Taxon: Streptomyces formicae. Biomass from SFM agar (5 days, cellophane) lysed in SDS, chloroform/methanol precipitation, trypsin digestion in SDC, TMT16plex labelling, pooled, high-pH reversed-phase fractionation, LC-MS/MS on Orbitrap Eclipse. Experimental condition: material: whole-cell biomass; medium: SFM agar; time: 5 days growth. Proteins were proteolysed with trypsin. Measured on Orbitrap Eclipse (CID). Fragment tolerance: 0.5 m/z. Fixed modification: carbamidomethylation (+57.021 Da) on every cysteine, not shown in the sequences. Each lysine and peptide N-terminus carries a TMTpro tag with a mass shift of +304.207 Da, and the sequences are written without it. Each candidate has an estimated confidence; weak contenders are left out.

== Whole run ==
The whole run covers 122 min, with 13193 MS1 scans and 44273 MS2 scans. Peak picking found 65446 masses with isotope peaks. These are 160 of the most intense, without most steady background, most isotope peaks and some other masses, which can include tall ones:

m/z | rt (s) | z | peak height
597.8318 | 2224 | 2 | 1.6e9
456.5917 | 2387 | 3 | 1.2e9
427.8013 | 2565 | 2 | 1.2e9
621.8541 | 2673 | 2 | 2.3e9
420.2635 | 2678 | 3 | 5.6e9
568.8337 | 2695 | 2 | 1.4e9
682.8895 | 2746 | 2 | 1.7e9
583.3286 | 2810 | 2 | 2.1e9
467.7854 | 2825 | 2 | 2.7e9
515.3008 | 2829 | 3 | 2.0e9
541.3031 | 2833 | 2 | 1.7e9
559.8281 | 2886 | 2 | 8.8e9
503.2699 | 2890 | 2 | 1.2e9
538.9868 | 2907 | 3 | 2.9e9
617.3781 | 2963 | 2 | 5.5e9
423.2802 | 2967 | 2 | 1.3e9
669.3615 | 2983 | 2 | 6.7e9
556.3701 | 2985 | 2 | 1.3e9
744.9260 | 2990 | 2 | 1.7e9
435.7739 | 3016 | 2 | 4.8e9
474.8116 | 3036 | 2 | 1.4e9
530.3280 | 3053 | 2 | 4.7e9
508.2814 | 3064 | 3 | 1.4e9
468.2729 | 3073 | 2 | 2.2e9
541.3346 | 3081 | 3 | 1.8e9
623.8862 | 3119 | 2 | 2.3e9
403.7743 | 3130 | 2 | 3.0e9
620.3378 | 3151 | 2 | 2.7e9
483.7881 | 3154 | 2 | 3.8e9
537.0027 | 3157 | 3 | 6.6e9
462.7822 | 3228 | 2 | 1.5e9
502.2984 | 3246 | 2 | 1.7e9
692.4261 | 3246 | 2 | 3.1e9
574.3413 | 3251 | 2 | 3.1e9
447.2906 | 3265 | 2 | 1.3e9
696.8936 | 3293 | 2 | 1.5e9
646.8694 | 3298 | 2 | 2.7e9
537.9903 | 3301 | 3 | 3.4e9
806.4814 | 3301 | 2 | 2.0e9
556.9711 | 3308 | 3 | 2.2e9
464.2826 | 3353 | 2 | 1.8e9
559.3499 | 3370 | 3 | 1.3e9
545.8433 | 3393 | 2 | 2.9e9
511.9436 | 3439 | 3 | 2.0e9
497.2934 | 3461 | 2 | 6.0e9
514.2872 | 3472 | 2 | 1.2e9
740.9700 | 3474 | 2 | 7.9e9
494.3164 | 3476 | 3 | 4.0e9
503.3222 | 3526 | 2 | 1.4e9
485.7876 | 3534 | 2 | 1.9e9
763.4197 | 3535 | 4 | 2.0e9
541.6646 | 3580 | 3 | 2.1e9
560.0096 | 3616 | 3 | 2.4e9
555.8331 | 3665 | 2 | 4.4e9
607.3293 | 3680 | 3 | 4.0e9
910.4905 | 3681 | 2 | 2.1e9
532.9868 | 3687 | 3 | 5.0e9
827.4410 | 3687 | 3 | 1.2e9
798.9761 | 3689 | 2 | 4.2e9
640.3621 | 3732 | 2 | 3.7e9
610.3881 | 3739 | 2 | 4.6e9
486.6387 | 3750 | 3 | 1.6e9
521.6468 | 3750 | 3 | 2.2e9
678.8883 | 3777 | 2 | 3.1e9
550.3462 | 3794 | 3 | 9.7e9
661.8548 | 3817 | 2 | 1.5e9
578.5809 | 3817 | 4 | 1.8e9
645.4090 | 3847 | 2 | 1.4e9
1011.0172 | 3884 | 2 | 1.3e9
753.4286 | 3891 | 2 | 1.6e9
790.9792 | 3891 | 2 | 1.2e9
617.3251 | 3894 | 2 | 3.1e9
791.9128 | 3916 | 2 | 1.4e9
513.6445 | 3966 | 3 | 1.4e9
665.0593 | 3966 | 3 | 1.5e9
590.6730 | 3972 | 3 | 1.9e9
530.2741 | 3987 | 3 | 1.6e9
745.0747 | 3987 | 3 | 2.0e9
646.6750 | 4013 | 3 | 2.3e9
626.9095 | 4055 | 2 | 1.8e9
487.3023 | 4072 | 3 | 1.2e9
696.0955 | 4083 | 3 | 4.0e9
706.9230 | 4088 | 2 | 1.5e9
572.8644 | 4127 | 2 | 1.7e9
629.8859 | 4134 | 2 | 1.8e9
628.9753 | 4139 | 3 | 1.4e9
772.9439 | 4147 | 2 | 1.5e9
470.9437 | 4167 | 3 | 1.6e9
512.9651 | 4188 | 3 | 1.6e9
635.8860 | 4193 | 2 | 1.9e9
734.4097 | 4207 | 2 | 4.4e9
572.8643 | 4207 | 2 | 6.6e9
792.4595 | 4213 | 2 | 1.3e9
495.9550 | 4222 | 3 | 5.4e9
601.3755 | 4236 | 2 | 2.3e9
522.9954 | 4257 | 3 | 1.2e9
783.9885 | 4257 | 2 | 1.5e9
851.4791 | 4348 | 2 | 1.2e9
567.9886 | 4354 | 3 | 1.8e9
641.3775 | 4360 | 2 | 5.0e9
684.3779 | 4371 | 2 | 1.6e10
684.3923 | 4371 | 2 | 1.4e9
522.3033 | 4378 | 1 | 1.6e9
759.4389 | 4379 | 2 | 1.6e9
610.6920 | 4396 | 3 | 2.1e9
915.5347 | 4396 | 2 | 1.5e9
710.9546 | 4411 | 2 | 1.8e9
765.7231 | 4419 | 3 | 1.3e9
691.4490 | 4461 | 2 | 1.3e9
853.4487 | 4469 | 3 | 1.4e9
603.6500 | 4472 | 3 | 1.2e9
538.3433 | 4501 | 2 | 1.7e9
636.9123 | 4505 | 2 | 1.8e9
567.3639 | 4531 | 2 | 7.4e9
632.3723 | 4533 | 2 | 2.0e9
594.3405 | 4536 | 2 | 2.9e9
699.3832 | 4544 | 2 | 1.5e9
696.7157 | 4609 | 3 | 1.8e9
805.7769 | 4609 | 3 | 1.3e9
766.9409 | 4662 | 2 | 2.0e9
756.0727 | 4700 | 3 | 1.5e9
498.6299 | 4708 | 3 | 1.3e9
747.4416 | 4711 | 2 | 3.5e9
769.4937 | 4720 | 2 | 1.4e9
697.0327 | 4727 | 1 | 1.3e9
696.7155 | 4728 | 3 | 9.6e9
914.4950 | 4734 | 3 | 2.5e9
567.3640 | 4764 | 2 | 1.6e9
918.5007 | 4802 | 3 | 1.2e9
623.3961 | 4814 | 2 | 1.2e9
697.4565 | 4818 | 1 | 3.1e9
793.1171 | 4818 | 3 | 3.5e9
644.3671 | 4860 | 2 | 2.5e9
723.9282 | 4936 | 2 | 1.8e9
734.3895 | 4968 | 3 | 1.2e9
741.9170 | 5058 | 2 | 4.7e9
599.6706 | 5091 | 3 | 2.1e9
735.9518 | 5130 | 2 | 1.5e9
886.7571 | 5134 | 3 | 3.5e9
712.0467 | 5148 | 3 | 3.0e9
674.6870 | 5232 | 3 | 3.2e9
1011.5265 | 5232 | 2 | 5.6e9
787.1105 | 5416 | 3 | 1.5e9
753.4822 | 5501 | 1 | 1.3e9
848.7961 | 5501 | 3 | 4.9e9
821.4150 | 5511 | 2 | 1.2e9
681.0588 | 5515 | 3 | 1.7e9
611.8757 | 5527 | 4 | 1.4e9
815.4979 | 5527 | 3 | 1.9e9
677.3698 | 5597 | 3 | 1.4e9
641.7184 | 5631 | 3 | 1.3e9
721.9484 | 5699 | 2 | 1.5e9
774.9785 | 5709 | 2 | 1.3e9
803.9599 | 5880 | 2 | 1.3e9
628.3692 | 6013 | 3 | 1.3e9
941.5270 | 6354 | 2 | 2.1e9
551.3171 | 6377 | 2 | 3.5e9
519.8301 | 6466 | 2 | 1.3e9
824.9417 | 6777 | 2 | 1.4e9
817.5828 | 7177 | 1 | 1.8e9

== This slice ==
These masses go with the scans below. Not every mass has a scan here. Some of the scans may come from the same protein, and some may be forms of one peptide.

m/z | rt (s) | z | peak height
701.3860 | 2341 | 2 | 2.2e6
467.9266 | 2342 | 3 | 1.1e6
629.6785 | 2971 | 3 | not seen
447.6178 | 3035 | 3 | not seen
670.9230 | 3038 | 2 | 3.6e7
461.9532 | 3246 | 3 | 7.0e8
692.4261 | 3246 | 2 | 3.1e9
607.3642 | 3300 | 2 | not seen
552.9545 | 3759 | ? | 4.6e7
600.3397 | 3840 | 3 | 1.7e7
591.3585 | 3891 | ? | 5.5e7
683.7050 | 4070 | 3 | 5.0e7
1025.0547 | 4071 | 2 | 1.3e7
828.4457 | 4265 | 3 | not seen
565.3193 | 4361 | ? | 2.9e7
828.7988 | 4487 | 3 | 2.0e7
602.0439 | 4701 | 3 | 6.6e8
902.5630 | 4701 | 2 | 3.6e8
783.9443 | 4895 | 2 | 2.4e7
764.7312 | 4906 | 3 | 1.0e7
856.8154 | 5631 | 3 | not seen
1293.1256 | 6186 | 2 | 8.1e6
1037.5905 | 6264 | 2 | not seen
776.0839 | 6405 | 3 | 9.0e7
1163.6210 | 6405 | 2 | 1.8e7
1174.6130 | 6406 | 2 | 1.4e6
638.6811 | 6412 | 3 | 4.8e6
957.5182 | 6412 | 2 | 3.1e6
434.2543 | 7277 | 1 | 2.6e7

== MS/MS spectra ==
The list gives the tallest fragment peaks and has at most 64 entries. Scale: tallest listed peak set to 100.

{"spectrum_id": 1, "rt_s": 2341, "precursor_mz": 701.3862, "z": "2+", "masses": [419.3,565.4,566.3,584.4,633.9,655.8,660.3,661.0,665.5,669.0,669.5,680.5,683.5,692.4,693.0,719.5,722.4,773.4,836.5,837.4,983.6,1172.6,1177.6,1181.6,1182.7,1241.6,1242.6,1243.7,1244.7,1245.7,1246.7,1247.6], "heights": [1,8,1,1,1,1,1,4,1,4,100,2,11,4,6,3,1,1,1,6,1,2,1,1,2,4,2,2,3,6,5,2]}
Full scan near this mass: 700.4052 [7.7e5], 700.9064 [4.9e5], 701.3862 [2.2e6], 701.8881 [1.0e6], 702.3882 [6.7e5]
Top candidate: NM[+15.9949]GVDNK
Confidence: 90%
Source protein: cAMP-binding proteins-catabolite gene activator and regulatory subunit of cAMP-dependent protein kinase (KY5_2744, A0A291Q809)
Peak assignments: y2 +NK = 565.4; b1 +N = 419.3; b4 +M[+15.9949]GV = 722.4; b5 +D = 837.4; precursor-18^2+ = 692.4

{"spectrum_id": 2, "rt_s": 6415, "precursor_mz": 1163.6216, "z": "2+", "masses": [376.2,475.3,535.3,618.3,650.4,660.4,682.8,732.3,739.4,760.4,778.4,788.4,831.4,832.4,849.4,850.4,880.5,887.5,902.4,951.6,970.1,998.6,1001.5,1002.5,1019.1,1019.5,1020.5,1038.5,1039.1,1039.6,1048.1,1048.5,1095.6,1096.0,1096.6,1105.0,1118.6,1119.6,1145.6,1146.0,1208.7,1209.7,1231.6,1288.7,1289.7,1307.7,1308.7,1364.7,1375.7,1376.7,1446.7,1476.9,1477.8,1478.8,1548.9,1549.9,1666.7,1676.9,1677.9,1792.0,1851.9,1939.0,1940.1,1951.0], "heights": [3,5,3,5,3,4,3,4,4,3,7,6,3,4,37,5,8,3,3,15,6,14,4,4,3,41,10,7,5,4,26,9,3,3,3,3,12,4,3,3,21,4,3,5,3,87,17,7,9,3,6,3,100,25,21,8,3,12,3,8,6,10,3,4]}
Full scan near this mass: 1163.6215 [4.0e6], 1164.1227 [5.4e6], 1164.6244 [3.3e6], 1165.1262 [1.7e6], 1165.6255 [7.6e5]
Top candidate: AVGQGYASGLVGIAQDFGVNV
Confidence: 99%
Source protein: Tellurium resistance protein TerD (KY5_3687, A0A291QB67)
Peak assignments: y5 = 535.3; y6 +D = 650.4; y7 +Q = 778.4; y8 +A = 849.4; y10 +GI = 1019.5; y11 +V = 1118.6; y12 +L = 1231.6; y13 +G = 1288.7; y14 +S = 1375.7; y15 +A = 1446.7; y17 +GY = 1666.7; y19 +GQ = 1851.9; y20 +V = 1951.0; b1 +A = 376.2; b2 +V = 475.3; b4 +GQ = 660.4; b6 +GY = 880.5; b7 +A = 951.6; b8 +S = 1038.5; b9 +G = 1095.6; b10 +L = 1208.7; b11 +V = 1307.7; b12 +G = 1364.7; b13 +I = 1477.8; b14 +A = 1548.9; b15 +Q = 1676.9; b16 +D = 1792.0; b17 +F = 1939.0; y7-18 = 760.4; y8-18 = 831.4; y8-17 = 832.4; y10-18 = 1001.5; y8 isotope = 850.4; y11 isotope = 1119.6; b10 isotope = 1209.7; b11 isotope = 1308.7; y14 isotope = 1376.7; b13 isotope = 1478.8; b14 isotope = 1549.9; b15 isotope = 1677.9; b17 isotope = 1940.1

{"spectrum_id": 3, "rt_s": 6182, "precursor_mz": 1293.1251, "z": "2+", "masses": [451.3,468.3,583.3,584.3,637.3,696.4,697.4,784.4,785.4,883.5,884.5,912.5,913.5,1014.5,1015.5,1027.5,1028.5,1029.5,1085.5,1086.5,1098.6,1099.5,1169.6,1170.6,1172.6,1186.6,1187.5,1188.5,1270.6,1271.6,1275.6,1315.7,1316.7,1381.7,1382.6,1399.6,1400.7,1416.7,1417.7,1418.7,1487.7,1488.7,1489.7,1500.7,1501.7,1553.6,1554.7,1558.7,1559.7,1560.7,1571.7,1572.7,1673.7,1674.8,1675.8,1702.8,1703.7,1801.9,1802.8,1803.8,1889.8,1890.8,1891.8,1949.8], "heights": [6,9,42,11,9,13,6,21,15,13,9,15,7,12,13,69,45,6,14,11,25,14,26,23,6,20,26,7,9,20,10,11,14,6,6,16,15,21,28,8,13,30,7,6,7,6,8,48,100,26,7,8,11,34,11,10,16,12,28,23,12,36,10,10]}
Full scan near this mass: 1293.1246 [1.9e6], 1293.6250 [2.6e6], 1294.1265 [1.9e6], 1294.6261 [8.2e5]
Top candidate: YDLSEDAATETAMVFGELYR
Confidence: 99%
Source protein: Tellurium resistance protein TerD (KY5_3687, A0A291QB67)
Peak assignments: y3 +LYR = 451.3; y5 +GE = 637.3; y6 +F = 784.4; y7 +V = 883.5; y8 +M = 1014.5; y9 +A = 1085.5; y10 +T = 1186.6; y11 +E = 1315.7; y12 +T = 1416.7; y13 +A = 1487.7; y14 +A = 1558.7; y15 +D = 1673.7; y16 +E = 1802.8; y17 +S = 1889.8; b1 +Y = 468.3; b2 +D = 583.3; b3 +L = 696.4; b5 +SE = 912.5; b6 +D = 1027.5; b7 +A = 1098.6; b8 +A = 1169.6; b9 +T = 1270.6; b10 +E = 1399.6; b11 +T = 1500.7; b12 +A = 1571.7; b13 +M = 1702.8; b14 +V = 1801.9; b10-18 = 1381.7; b12-18 = 1553.6; a13 = 1674.8; b2 isotope = 584.3; b3 isotope = 697.4; b5 isotope = 913.5; b6 isotope = 1028.5; y9 isotope = 1086.5; b7 isotope = 1099.5; b8 isotope = 1170.6; b10-18 isotope = 1382.6; b10 isotope = 1400.7; b11 isotope = 1501.7; b12 isotope = 1572.7; y16 isotope = 1803.8

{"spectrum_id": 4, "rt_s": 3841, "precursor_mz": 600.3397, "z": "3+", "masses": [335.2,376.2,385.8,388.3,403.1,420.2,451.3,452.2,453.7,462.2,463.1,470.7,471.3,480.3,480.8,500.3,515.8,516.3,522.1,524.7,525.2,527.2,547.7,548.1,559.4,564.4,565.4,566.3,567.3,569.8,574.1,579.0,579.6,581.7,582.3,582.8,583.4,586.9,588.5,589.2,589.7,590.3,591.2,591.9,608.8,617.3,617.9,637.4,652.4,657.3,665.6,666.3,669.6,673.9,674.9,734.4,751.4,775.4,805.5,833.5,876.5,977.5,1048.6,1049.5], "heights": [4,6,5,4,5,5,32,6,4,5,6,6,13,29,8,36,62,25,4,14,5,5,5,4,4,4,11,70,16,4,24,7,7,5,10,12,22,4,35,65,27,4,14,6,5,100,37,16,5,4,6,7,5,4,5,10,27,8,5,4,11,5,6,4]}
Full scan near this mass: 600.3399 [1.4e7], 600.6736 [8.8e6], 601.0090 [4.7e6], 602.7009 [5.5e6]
Top candidate: EIDLTTANADK
Confidence: 99%
Source protein: Histone protein Lsr2 (KY5_4486, A0A291QDE4)
Peak assignments: y1 +K = 451.3; y2 +D = 566.3; y3 +A = 637.4; y4 +N = 751.4; b4 = 775.4; b5 +T = 876.5; b6 +T = 977.5; b7 +A = 1048.6; b7^2+ = 524.7; b8^2+ +N = 582.3; b9^2+ +A = 617.3; y4-17 = 734.4; b6-18^2+ = 480.3; b7-18^2+ = 515.8; y1 isotope = 452.2; y2 isotope = 567.3; b7 isotope = 1049.5

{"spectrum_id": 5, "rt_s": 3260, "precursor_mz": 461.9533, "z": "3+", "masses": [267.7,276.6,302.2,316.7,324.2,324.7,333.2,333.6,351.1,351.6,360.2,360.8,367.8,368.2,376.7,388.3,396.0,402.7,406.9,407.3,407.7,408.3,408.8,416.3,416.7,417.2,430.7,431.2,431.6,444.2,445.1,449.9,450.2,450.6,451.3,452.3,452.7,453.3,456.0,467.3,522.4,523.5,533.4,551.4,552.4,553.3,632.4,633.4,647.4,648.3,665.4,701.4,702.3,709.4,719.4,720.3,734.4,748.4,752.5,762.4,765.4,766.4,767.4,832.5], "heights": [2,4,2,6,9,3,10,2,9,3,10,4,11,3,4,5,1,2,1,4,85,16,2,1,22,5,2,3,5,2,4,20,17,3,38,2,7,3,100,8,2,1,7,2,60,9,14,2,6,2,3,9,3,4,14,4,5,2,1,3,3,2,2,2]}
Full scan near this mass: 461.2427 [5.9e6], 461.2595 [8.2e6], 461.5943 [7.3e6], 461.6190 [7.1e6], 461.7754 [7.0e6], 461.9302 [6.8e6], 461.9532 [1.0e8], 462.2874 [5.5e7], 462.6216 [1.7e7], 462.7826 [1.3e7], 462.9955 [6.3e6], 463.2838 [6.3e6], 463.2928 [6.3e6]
Top candidate: GGNVSLTK
Confidence: 99%
Source protein: Tellurium resistance protein TerD (KY5_3687, A0A291QB67)
Peak assignments: y1 +K = 451.3; y2 +T = 552.4; y3 +L = 665.4; y3^2+ = 333.2; y4 +S = 752.5; y4^2+ = 376.7; b3 +GGN = 533.4; b4 +V = 632.4; b4^2+ = 316.7; b5 +S = 719.4; b5^2+ = 360.2; b6 +L = 832.5; b6^2+ = 416.7; b7^2+ +T = 467.3; y3-18 = 647.4; y4-18^2+ = 367.8; b5-18 = 701.4; b5-18^2+ = 351.1; b6-18^2+ = 407.7; precursor-18^3+ = 456.0; y1 isotope = 452.3; y2 isotope = 553.3; b4 isotope = 633.4; y3-18 isotope = 648.3; b5 isotope = 720.3

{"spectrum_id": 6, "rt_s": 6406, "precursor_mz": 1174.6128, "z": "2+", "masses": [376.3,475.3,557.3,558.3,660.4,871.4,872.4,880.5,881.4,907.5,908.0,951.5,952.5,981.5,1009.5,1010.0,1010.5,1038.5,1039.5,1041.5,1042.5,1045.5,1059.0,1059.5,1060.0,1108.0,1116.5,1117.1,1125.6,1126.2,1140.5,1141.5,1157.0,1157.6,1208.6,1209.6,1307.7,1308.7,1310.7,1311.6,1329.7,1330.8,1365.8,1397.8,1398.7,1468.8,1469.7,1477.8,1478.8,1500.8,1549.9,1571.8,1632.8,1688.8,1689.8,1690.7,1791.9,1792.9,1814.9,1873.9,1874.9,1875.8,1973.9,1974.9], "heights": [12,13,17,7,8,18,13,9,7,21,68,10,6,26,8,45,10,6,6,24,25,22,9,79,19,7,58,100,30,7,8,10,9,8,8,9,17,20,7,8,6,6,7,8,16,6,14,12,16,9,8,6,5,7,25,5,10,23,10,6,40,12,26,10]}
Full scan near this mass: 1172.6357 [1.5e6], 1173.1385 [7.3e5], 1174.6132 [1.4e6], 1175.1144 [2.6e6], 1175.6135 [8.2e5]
Top candidate: none found

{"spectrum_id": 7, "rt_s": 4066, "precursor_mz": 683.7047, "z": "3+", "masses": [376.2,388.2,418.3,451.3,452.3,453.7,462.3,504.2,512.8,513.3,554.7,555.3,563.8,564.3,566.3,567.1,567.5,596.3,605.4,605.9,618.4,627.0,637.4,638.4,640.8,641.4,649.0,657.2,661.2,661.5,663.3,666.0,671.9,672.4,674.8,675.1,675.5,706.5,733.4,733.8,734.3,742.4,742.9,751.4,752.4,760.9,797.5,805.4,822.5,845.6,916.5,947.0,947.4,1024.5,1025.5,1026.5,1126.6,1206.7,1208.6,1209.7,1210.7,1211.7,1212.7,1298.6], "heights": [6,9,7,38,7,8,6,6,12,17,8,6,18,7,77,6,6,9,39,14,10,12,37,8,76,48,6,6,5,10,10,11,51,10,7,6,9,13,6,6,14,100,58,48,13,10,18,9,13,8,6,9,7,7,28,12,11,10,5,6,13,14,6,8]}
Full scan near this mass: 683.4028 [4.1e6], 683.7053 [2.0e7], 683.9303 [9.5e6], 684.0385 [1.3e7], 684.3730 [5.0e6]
Compared with scan 4, the neutral mass is about 250.10 Da heavier. The peaks in common include scan 4's y1, y2, y3 and y4. Shifted by that mass, divided by the ion's charge: scan 4's b4 to 1025.5 (b6 here), b5 to 1126.6 (b7 here), b7 to 1298.6 (b9 here), b9^2+ to 742.4 (b11^2+ here).
Top candidate: SYEIDLTTANADK
Confidence: 99%
Source protein: Histone protein Lsr2 (KY5_4486, A0A291QDE4)
Peak assignments: y1 +K = 451.3; y2 +D = 566.3; y3 +A = 637.4; y4 +N = 751.4; y4^2+ = 376.2; y5 +A = 822.5; y6^2+ +T = 462.3; y7 +T = 1024.5; y7^2+ = 512.8; y9^2+ +DL = 627.0; b2 +SY = 555.3; b4 +EI = 797.5; b6 +DL = 1025.5; b7 +T = 1126.6; b7^2+ = 563.8; b9 +TA = 1298.6; b11^2+ +NA = 742.4; y5-17 = 805.4; b8-18 = 1209.7; b8-18^2+ = 605.4; b9-18^2+ = 640.8; y6-17^2+ or y6-18^2+ = 453.7; y1 isotope = 452.3; y3 isotope = 638.4; y4 isotope = 752.4; b6 isotope = 1026.5

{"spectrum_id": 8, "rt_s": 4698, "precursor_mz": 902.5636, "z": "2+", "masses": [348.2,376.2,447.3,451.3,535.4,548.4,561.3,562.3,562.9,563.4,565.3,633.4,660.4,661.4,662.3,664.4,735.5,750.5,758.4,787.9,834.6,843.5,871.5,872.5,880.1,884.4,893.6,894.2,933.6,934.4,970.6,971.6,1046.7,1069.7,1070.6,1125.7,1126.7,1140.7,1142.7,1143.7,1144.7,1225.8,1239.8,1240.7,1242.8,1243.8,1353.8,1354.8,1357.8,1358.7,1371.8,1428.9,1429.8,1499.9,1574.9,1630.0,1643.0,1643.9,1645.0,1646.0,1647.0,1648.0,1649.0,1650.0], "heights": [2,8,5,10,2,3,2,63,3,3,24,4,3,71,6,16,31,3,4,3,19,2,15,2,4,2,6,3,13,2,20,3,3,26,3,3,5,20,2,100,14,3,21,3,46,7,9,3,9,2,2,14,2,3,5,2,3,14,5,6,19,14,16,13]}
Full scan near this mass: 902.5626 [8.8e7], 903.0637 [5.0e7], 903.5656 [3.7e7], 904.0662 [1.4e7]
Top candidate: AADVPIVVAVNK
Confidence: 99%
Source protein: Translation initiation factor IF-2 (infB, A0A291QGN2)
Peak assignments: y1 +K = 451.3; y2 +N = 565.3; y3 +V = 664.4; y4 +A = 735.5; y5 +V = 834.6; y6 +V = 933.6; y7 +I = 1046.7; y8 +P = 1143.7; y9 +V = 1242.8; y10 +D = 1357.8; y11 +A = 1428.9; b1 +A = 376.2; b2 +A = 447.3; b3 +D = 562.3; b4 +V = 661.4; b5 +P = 758.4; b6 +I = 871.5; b7 +V = 970.6; b8 +V = 1069.7; b9 +A = 1140.7; b10 +V = 1239.8; b11 +N = 1353.8; y2-17 = 548.4; y8-18 = 1125.7; y8-17 = 1126.7; y9-17 = 1225.8; a1 = 348.2; a4 = 633.4; precursor-18^2+ = 893.6; b4 isotope = 662.3; b6 isotope = 872.5; b7 isotope = 971.6; b8 isotope = 1070.6; y8 isotope = 1144.7; b10 isotope = 1240.7; y9 isotope = 1243.8; b11 isotope = 1354.8; y10 isotope = 1358.7; y11 isotope = 1429.8

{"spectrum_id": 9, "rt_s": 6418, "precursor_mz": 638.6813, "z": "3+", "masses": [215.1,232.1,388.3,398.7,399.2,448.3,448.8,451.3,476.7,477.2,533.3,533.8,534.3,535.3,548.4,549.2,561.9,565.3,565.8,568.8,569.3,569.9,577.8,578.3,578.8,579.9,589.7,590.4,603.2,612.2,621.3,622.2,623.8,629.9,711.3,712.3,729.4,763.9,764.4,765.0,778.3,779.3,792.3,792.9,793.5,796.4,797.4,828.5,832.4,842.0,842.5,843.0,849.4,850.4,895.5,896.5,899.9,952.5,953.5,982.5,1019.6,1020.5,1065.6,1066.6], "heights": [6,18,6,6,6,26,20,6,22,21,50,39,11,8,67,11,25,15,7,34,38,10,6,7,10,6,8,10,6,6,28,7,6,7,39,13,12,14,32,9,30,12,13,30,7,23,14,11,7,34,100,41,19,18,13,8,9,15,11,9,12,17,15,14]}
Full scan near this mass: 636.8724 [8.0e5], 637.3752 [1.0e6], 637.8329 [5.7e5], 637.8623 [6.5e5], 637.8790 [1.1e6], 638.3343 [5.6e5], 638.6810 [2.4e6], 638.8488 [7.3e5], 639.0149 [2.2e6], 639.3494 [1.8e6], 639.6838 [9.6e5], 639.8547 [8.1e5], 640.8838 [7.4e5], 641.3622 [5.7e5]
Compared with scan 2, this peptide measures about 412.21 Da lighter. The peaks in common include that scan's y5, y7, y8 and y10. Moved by the same mass: that scan's b10 to 796.4 (b5 here), b11 to 895.5 (b6 here), b12 to 952.5 (b7 here), b13 to 1065.6 (b8 here).
Top candidate: YASGLVGIAQDFGVNV
Confidence: 90%
Source protein: Tellurium resistance protein TerD (KY5_3687, A0A291QB67)
Peak assignments: y2 +NV = 232.1; y4 +GV = 388.3; y5 +F = 535.3; y7 +QD = 778.3; y8 +A = 849.4; y10 +GI = 1019.6; b5 = 796.4; b5^2+ = 398.7; b6 +V = 895.5; b7 +G = 952.5; b8 +I = 1065.6; b8^2+ = 533.3; b9^2+ +A = 569.3; b12^2+ +QDF = 764.4; b13^2+ +G = 792.3; b14^2+ +V = 842.5; y2-17 = 215.1; y8-17 = 832.4; b10-18^2+ = 623.8; y7 isotope = 779.3; b5 isotope = 797.4; b6 isotope = 896.5; b7 isotope = 953.5

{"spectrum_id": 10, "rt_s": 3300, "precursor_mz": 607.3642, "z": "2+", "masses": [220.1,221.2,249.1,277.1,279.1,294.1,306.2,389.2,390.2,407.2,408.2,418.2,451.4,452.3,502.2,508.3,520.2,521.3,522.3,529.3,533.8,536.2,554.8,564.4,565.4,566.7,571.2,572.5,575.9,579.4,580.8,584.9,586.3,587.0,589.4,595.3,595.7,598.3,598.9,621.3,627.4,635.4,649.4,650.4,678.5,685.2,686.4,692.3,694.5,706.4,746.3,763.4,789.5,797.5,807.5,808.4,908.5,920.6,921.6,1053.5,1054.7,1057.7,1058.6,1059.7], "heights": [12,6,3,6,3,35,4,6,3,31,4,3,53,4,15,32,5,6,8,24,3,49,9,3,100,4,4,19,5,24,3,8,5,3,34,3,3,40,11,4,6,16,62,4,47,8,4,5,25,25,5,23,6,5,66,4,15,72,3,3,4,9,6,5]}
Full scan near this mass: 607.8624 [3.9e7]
Top candidate: none found

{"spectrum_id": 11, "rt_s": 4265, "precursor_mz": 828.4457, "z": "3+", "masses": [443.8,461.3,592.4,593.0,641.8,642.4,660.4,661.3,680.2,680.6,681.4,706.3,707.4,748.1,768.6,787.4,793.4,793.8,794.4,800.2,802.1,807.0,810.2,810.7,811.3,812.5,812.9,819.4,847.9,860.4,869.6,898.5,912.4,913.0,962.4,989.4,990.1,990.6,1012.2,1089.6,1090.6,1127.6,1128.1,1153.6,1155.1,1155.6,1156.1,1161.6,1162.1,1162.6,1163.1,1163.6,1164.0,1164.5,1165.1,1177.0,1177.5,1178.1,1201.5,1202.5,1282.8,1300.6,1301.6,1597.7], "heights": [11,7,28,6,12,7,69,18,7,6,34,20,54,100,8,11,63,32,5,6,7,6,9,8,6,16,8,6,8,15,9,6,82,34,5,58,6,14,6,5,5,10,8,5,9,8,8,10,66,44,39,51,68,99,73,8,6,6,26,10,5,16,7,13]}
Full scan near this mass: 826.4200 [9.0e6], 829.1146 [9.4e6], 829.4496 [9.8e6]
Top candidate: GVVGLRPAEVPDEAEPGLSMR
Confidence: 99%
Source protein: cAMP-binding proteins-catabolite gene activator and regulatory subunit of cAMP-dependent protein kinase (KY5_2744, A0A291Q809)
Peak assignments: y6 = 660.4; y8 +AE = 860.4; y9 +E = 989.4; y11 +PD = 1201.5; y12 +V = 1300.6; y15 +PAE = 1597.7; y18^2+ +GLR = 962.4; y19^2+ +V = 1012.2; b2 +GV = 461.3; b6^2+ = 443.8; b10 = 1282.8; b12^2+ +PD = 748.1; b13^2+ +E = 812.5; b14^2+ +A = 847.9; b15^2+ +E = 912.4; b19^2+ = 1089.6; b20^2+ +M = 1155.1; y13-18^2+ = 706.3; b6-17 = 869.6; b11-18^2+ = 681.4; b9^2+ or y11-18^2+ = 592.4; b10^2+ or y12-18^2+ = 641.8; y6 isotope = 661.3; y11 isotope = 1202.5; y12 isotope = 1301.6

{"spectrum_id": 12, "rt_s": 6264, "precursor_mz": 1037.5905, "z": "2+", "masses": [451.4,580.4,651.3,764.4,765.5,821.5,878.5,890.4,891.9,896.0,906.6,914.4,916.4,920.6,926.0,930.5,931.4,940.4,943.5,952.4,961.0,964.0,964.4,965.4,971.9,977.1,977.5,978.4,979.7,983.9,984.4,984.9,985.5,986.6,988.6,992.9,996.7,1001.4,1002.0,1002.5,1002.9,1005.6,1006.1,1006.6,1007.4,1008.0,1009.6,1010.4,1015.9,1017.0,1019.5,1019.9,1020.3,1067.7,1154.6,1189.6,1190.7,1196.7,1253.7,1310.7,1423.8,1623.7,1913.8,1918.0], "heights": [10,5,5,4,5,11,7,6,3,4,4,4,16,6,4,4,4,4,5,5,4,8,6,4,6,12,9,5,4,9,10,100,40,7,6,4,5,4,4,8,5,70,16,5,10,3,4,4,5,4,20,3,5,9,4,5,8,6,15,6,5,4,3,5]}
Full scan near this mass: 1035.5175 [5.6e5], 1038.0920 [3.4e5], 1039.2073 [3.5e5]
Top candidate: AM[+15.9949]ELLEFVGLAEK
Confidence: 90%
Source protein: Branched-chain amino acid transport ATP-binding protein LivG (KY5_1967, A0A291Q666)
Peak assignments: y1 +K = 451.4; y2 +E = 580.4; y3 +A = 651.3; y4 +L = 764.4; y5 +G = 821.5; y6 +V = 920.6; y7 +F = 1067.7; y8 +E = 1196.7; b4 = 765.5; b5 +L = 878.5; b6 +E = 1007.4; b7 +F = 1154.6; b8 +V = 1253.7; b9 +G = 1310.7; b10 +L = 1423.8

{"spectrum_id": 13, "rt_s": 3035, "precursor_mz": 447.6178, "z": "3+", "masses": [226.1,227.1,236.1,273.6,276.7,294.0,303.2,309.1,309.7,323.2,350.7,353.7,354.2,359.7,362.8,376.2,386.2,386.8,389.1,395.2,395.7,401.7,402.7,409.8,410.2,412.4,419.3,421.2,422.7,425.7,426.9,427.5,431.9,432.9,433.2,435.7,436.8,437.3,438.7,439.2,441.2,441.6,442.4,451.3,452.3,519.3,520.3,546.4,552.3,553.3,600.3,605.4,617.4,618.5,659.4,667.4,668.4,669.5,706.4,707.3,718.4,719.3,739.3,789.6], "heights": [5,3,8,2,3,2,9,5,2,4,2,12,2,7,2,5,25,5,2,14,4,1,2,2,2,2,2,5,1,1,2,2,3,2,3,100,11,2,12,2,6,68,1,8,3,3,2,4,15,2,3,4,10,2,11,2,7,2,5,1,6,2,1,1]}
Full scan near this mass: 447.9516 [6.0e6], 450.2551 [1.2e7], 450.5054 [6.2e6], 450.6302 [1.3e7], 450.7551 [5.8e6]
Top candidate: QLATATK
Confidence: 99%
Source protein: cAMP-binding proteins-catabolite gene activator and regulatory subunit of cAMP-dependent protein kinase (KY5_2744, A0A291Q809)
Peak assignments: y1 +K = 451.3; y2 +T = 552.3; y2^2+ = 276.7; y4^2+ +TA = 362.8; b2 +QL = 546.4; b3 +A = 617.4; b4 +T = 718.4; b4^2+ = 359.7; b5^2+ +A = 395.2; y3-18 = 605.4; y4-18 = 706.4; y4-18^2+ = 353.7; b3-17 = 600.3; b5-18^2+ = 386.2; precursor-18^3+ = 441.6; y1 isotope = 452.3; y2 isotope = 553.3; b3 isotope = 618.5; y4-18 isotope = 707.3; b4 isotope = 719.3

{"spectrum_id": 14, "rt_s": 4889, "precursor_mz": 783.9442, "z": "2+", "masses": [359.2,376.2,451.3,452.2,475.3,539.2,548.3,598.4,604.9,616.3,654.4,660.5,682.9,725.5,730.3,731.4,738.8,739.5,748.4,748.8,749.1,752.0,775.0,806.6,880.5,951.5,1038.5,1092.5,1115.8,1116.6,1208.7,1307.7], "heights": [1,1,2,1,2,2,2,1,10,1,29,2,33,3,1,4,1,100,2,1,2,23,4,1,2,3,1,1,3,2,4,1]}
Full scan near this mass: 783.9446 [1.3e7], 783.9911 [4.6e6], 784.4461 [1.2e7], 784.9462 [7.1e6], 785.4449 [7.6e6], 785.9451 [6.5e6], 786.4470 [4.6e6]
Against scan 2, this peptide measures about 759.35 Da lighter. Recurring here: that scan's b2, b6, b7 and b10. Shifted by that mass: scan 2's y11 to 359.2 (y4 here).
Top candidate: AVGQGYASGLVGIA
Confidence: 90%
Source protein: Tellurium resistance protein TerD (KY5_3687, A0A291QB67)
Peak assignments: y4 = 359.2; b2 +AV = 475.3; b6 = 880.5; b7 +A = 951.5; b10 +SGL = 1208.7; precursor-18^2+ = 775.0

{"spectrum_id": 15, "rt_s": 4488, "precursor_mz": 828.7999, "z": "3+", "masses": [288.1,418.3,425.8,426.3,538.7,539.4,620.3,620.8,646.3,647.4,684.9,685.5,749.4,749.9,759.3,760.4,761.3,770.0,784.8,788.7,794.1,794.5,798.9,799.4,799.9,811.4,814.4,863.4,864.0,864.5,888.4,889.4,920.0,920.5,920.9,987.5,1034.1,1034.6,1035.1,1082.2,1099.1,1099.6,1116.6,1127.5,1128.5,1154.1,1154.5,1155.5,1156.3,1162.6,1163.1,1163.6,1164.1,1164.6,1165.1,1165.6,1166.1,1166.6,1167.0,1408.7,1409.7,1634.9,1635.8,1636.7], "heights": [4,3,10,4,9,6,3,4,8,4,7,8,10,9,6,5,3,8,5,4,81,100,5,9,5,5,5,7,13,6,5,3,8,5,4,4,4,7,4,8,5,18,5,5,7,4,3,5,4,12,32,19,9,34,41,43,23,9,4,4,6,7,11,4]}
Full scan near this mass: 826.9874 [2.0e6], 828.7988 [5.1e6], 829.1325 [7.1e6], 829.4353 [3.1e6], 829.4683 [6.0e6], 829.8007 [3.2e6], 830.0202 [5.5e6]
Top candidate: LKPEYEEVELGTAEIR
Confidence: 99%
Source protein: Translation initiation factor IF-2 (infB, A0A291QGN2)
Peak assignments: y2 +IR = 288.1; y6 = 646.3; y7 +L = 759.3; y8 +E = 888.4; y9 +V = 987.5; y10 +E = 1116.6; y12 +YE = 1408.7; y14 +PE = 1634.9; y15^2+ +K = 1034.1; b1 +L = 418.3; b2^2+ +K = 425.8; b4^2+ +PE = 538.7; b6^2+ +YE = 684.9; b7^2+ +E = 749.4; b8^2+ +V = 799.4; b9^2+ +E = 863.4; b10^2+ +L = 920.0; b14^2+ = 1099.1; y6 isotope = 647.4; y8 isotope = 889.4

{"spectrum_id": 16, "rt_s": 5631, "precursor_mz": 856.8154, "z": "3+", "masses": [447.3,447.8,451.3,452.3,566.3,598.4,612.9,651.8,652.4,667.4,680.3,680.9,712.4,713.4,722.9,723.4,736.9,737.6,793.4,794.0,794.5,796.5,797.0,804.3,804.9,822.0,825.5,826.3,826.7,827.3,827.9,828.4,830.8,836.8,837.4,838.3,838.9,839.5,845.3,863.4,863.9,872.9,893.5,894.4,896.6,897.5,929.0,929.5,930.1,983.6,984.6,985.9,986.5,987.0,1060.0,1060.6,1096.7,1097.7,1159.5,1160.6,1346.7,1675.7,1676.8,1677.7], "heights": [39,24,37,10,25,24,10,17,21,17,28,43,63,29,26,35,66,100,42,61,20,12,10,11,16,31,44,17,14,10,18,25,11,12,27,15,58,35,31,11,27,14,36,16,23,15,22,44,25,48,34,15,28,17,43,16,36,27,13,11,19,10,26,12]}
Top candidate: ALVHEEFGDGIISAINFK
Confidence: 99%
Source protein: Cyanate hydratase (cynS, A0A291QDR9)
Peak assignments: y1 +K = 451.3; y2 +F = 598.4; y3 +N = 712.4; y4 +I = 825.5; y5 +A = 896.6; y7 +IS = 1096.7; b9^2+ = 651.8; b10^2+ +G = 680.3; b11^2+ +I = 736.9; b13^2+ +IS = 836.8; b14^2+ +A = 872.9; b15^2+ +I = 929.5; b16^2+ +N = 986.5; b17^2+ +F = 1060.0; b13-18^2+ = 827.9; y12^2+ or b12^2+ = 793.4; y6 or b6 = 983.6; y1 isotope = 452.3; y3 isotope = 713.4; y4 isotope = 826.3; y5 isotope = 897.5; y7 isotope = 1097.7

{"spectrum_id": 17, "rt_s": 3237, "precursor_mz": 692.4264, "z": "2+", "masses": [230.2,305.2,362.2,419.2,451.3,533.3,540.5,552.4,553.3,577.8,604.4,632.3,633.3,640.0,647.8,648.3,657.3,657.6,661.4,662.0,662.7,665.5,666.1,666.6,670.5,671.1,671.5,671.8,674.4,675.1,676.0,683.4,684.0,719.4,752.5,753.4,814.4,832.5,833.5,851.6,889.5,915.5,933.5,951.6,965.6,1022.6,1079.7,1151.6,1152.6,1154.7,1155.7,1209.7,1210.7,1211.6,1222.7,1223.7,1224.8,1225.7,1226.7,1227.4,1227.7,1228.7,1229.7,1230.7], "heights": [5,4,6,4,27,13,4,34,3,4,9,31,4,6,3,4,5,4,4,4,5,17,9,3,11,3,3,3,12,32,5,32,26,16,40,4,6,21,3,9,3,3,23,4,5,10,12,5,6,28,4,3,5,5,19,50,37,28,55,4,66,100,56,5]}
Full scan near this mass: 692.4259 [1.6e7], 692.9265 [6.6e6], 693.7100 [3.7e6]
Same neutral mass as scan 5, in a different charge state and at about the same time. The peaks in common include that scan's b3, b4, b5, b6, y1, y2, y3 and y4.
Top candidate: GGNVSLTK
Confidence: 99%
Source protein: Tellurium resistance protein TerD (KY5_3687, A0A291QB67)
Peak assignments: y1 +K = 451.3; y2 +T = 552.4; y3 +L = 665.5; y4 +S = 752.5; y5 +V = 851.6; y6 +N = 965.6; y7 +G = 1022.6; b1 +G = 362.2; b2 +G = 419.2; b3 +N = 533.3; b4 +V = 632.3; b5 +S = 719.4; b6 +L = 832.5; b7 +T = 933.5; b6-18 = 814.4; b7-18 = 915.5; a4 = 604.4; precursor-18^2+ = 683.4; y2 isotope = 553.3; b4 isotope = 633.3; y4 isotope = 753.4

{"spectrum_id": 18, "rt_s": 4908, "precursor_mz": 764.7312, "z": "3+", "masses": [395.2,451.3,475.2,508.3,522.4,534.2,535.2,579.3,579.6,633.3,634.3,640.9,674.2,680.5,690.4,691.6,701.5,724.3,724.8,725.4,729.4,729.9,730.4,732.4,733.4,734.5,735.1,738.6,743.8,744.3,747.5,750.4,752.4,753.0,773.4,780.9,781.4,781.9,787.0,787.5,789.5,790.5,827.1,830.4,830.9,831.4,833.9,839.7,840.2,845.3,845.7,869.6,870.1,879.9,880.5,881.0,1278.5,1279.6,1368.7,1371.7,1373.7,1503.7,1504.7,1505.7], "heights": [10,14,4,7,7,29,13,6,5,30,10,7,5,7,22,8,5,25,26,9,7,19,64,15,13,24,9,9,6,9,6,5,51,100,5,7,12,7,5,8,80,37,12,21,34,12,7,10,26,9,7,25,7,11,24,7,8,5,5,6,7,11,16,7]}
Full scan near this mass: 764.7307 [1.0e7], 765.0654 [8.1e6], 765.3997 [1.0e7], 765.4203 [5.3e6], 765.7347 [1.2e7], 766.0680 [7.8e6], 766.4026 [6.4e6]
Top candidate: GLTNVPGAGDNFLVVDEDR
Confidence: 90%
Source protein: Translation initiation factor IF-2 (infB, A0A291QGN2)
Peak assignments: y4 = 534.2; y5 +V = 633.3; y6 +V = 732.4; y7 +L = 845.3; y11 = 1278.5; y14 +PGA = 1503.7; y14^2+ = 752.4; b2 +GL = 475.2; b4 +TN = 690.4; b5 +V = 789.5; b5^2+ = 395.2; b12^2+ = 724.8; b13^2+ +L = 780.9; b14^2+ +V = 830.9; b15^2+ +V = 880.5; b6-17 = 869.6; y4 isotope = 535.2; y5 isotope = 634.3; b4 isotope = 691.6; b5 isotope = 790.5; y11 isotope = 1279.6

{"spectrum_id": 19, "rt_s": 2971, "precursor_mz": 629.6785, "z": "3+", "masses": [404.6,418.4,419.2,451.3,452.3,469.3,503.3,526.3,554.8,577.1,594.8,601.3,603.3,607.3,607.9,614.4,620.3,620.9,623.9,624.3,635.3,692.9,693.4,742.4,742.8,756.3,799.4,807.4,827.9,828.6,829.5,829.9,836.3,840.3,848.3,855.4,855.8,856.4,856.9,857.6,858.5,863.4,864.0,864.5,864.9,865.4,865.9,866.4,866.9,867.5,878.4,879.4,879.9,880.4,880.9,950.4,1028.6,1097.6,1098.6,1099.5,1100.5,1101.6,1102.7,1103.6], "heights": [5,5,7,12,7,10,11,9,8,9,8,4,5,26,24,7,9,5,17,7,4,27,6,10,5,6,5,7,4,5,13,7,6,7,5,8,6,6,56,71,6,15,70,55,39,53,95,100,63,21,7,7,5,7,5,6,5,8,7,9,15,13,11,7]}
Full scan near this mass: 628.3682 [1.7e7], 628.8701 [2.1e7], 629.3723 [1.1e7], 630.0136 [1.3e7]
Top candidate: AKENGFEVNDR
Confidence: 85%
Source protein: Histone protein Lsr2 (KY5_4486, A0A291QDE4)
Peak assignments: y4 = 503.3; y7 +GFE = 836.3; y8 +N = 950.4; y10^2+ +KE = 756.3; b3^2+ +AKE = 469.3; b4^2+ +N = 526.3; b7^2+ +GFE = 692.9; b8^2+ +V = 742.4; b9^2+ +N = 799.4; b10^2+ +D = 856.9; precursor-18^3+ = 623.9

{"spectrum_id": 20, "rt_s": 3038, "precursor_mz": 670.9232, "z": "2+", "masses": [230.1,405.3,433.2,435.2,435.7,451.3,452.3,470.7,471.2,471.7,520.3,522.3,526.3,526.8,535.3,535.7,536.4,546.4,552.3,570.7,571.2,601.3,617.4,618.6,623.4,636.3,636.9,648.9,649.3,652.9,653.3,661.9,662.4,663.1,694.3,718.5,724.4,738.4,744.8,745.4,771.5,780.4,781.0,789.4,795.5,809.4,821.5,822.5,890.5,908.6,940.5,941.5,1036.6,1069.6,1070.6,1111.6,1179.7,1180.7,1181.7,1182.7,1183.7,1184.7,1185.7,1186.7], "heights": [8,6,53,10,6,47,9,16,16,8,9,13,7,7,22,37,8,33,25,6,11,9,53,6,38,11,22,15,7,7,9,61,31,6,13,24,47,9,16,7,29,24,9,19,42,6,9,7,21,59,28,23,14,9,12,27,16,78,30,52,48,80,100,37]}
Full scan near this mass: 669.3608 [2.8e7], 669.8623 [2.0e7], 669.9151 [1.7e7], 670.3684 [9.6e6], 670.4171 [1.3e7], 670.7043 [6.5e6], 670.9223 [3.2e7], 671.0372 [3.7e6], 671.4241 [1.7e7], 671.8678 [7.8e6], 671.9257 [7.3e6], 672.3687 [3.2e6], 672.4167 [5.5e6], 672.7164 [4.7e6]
Same neutral mass as scan 13, in a different charge state and at about the same time. Recurring here: scan 13's b2, b3, b4, y1 and y2.
Top candidate: QLATATK
Confidence: 99%
Source protein: cAMP-binding proteins-catabolite gene activator and regulatory subunit of cAMP-dependent protein kinase (KY5_2744, A0A291Q809)
Peak assignments: y1 +K = 451.3; y2 +T = 552.3; y3 +A = 623.4; y4 +T = 724.4; y5 +A = 795.5; y6 +L = 908.6; b1 +Q = 433.2; b2 +L = 546.4; b3 +A = 617.4; b4 +T = 718.5; b5 +A = 789.4; b6 +T = 890.5; y2-17 = 535.3; b5-18 = 771.5; a1 = 405.3; precursor-18^2+ = 661.9; y1 isotope = 452.3

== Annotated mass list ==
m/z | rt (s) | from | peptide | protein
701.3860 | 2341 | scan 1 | NM[+15.9949]GVDNK | cAMP-binding proteins-catabolite gene activator and regulatory subunit of cAMP-dependent protein kinase (A0A291Q809)
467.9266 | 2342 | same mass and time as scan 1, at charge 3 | NM[+15.9949]GVDNK | cAMP-binding proteins-catabolite gene activator and regulatory subunit of cAMP-dependent protein kinase (A0A291Q809)
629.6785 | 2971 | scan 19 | AKENGFEVNDR | Histone protein Lsr2 (A0A291QDE4)
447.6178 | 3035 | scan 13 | QLATATK | cAMP-binding proteins-catabolite gene activator and regulatory subunit of cAMP-dependent protein kinase (A0A291Q809)
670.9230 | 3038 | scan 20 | QLATATK | cAMP-binding proteins-catabolite gene activator and regulatory subunit of cAMP-dependent protein kinase (A0A291Q809)
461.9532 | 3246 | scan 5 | GGNVSLTK | Tellurium resistance protein TerD (A0A291QB67)
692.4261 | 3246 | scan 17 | GGNVSLTK | Tellurium resistance protein TerD (A0A291QB67)
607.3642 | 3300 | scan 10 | no label | -
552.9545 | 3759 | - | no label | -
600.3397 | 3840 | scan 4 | EIDLTTANADK | Histone protein Lsr2 (A0A291QDE4)
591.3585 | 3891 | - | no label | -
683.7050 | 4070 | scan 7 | SYEIDLTTANADK | Histone protein Lsr2 (A0A291QDE4)
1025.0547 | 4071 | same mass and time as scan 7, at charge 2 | SYEIDLTTANADK | Histone protein Lsr2 (A0A291QDE4)
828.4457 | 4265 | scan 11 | GVVGLRPAEVPDEAEPGLSMR | cAMP-binding proteins-catabolite gene activator and regulatory subunit of cAMP-dependent protein kinase (A0A291Q809)
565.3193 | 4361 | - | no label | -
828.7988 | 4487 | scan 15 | LKPEYEEVELGTAEIR | infB
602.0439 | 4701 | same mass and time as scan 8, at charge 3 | AADVPIVVAVNK | infB
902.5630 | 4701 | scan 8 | AADVPIVVAVNK | infB
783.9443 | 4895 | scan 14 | AVGQGYASGLVGIA | Tellurium resistance protein TerD (A0A291QB67)
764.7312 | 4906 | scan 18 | GLTNVPGAGDNFLVVDEDR | infB
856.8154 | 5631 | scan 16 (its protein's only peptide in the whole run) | ALVHEEFGDGIISAINFK | cynS (rests on one peptide)
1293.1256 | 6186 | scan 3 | YDLSEDAATETAMVFGELYR | Tellurium resistance protein TerD (A0A291QB67)
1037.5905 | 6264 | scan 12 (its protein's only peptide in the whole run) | AM[+15.9949]ELLEFVGLAEK | Branched-chain amino acid transport ATP-binding protein LivG (A0A291Q666) (rests on one peptide)
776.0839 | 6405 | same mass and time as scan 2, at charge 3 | AVGQGYASGLVGIAQDFGVNV | Tellurium resistance protein TerD (A0A291QB67)
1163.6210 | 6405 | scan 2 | AVGQGYASGLVGIAQDFGVNV | Tellurium resistance protein TerD (A0A291QB67)
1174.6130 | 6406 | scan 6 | no label | -
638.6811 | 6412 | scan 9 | YASGLVGIAQDFGVNV | Tellurium resistance protein TerD (A0A291QB67)
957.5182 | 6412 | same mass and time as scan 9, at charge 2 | YASGLVGIAQDFGVNV | Tellurium resistance protein TerD (A0A291QB67)
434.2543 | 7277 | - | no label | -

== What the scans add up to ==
- Scans 1, 11, 13 and 20: 3 peptides of cAMP-binding proteins-catabolite gene activator and regulatory subunit of cAMP-dependent protein kinase (KY5_2744, A0A291Q809). These scans cover residues 14-20 and 399-426 of its 462 residues.
- Scans 2, 3, 5, 9, 14 and 17: 5 peptides of Tellurium resistance protein TerD (KY5_3687, A0A291QB67). These scans cover residues 8-15, 143-162 and 171-191 of its 191 residues.
- Scans 4, 7 and 19: 3 peptides of Histone protein Lsr2 (KY5_4486, A0A291QDE4). These scans cover residues 30-42 and 86-96 of its 112 residues.
- Scans 8, 15 and 18: 3 peptides of Translation initiation factor IF-2 (infB, A0A291QGN2). These scans cover residues 209-220, 352-370 and 510-525 of its 613 residues.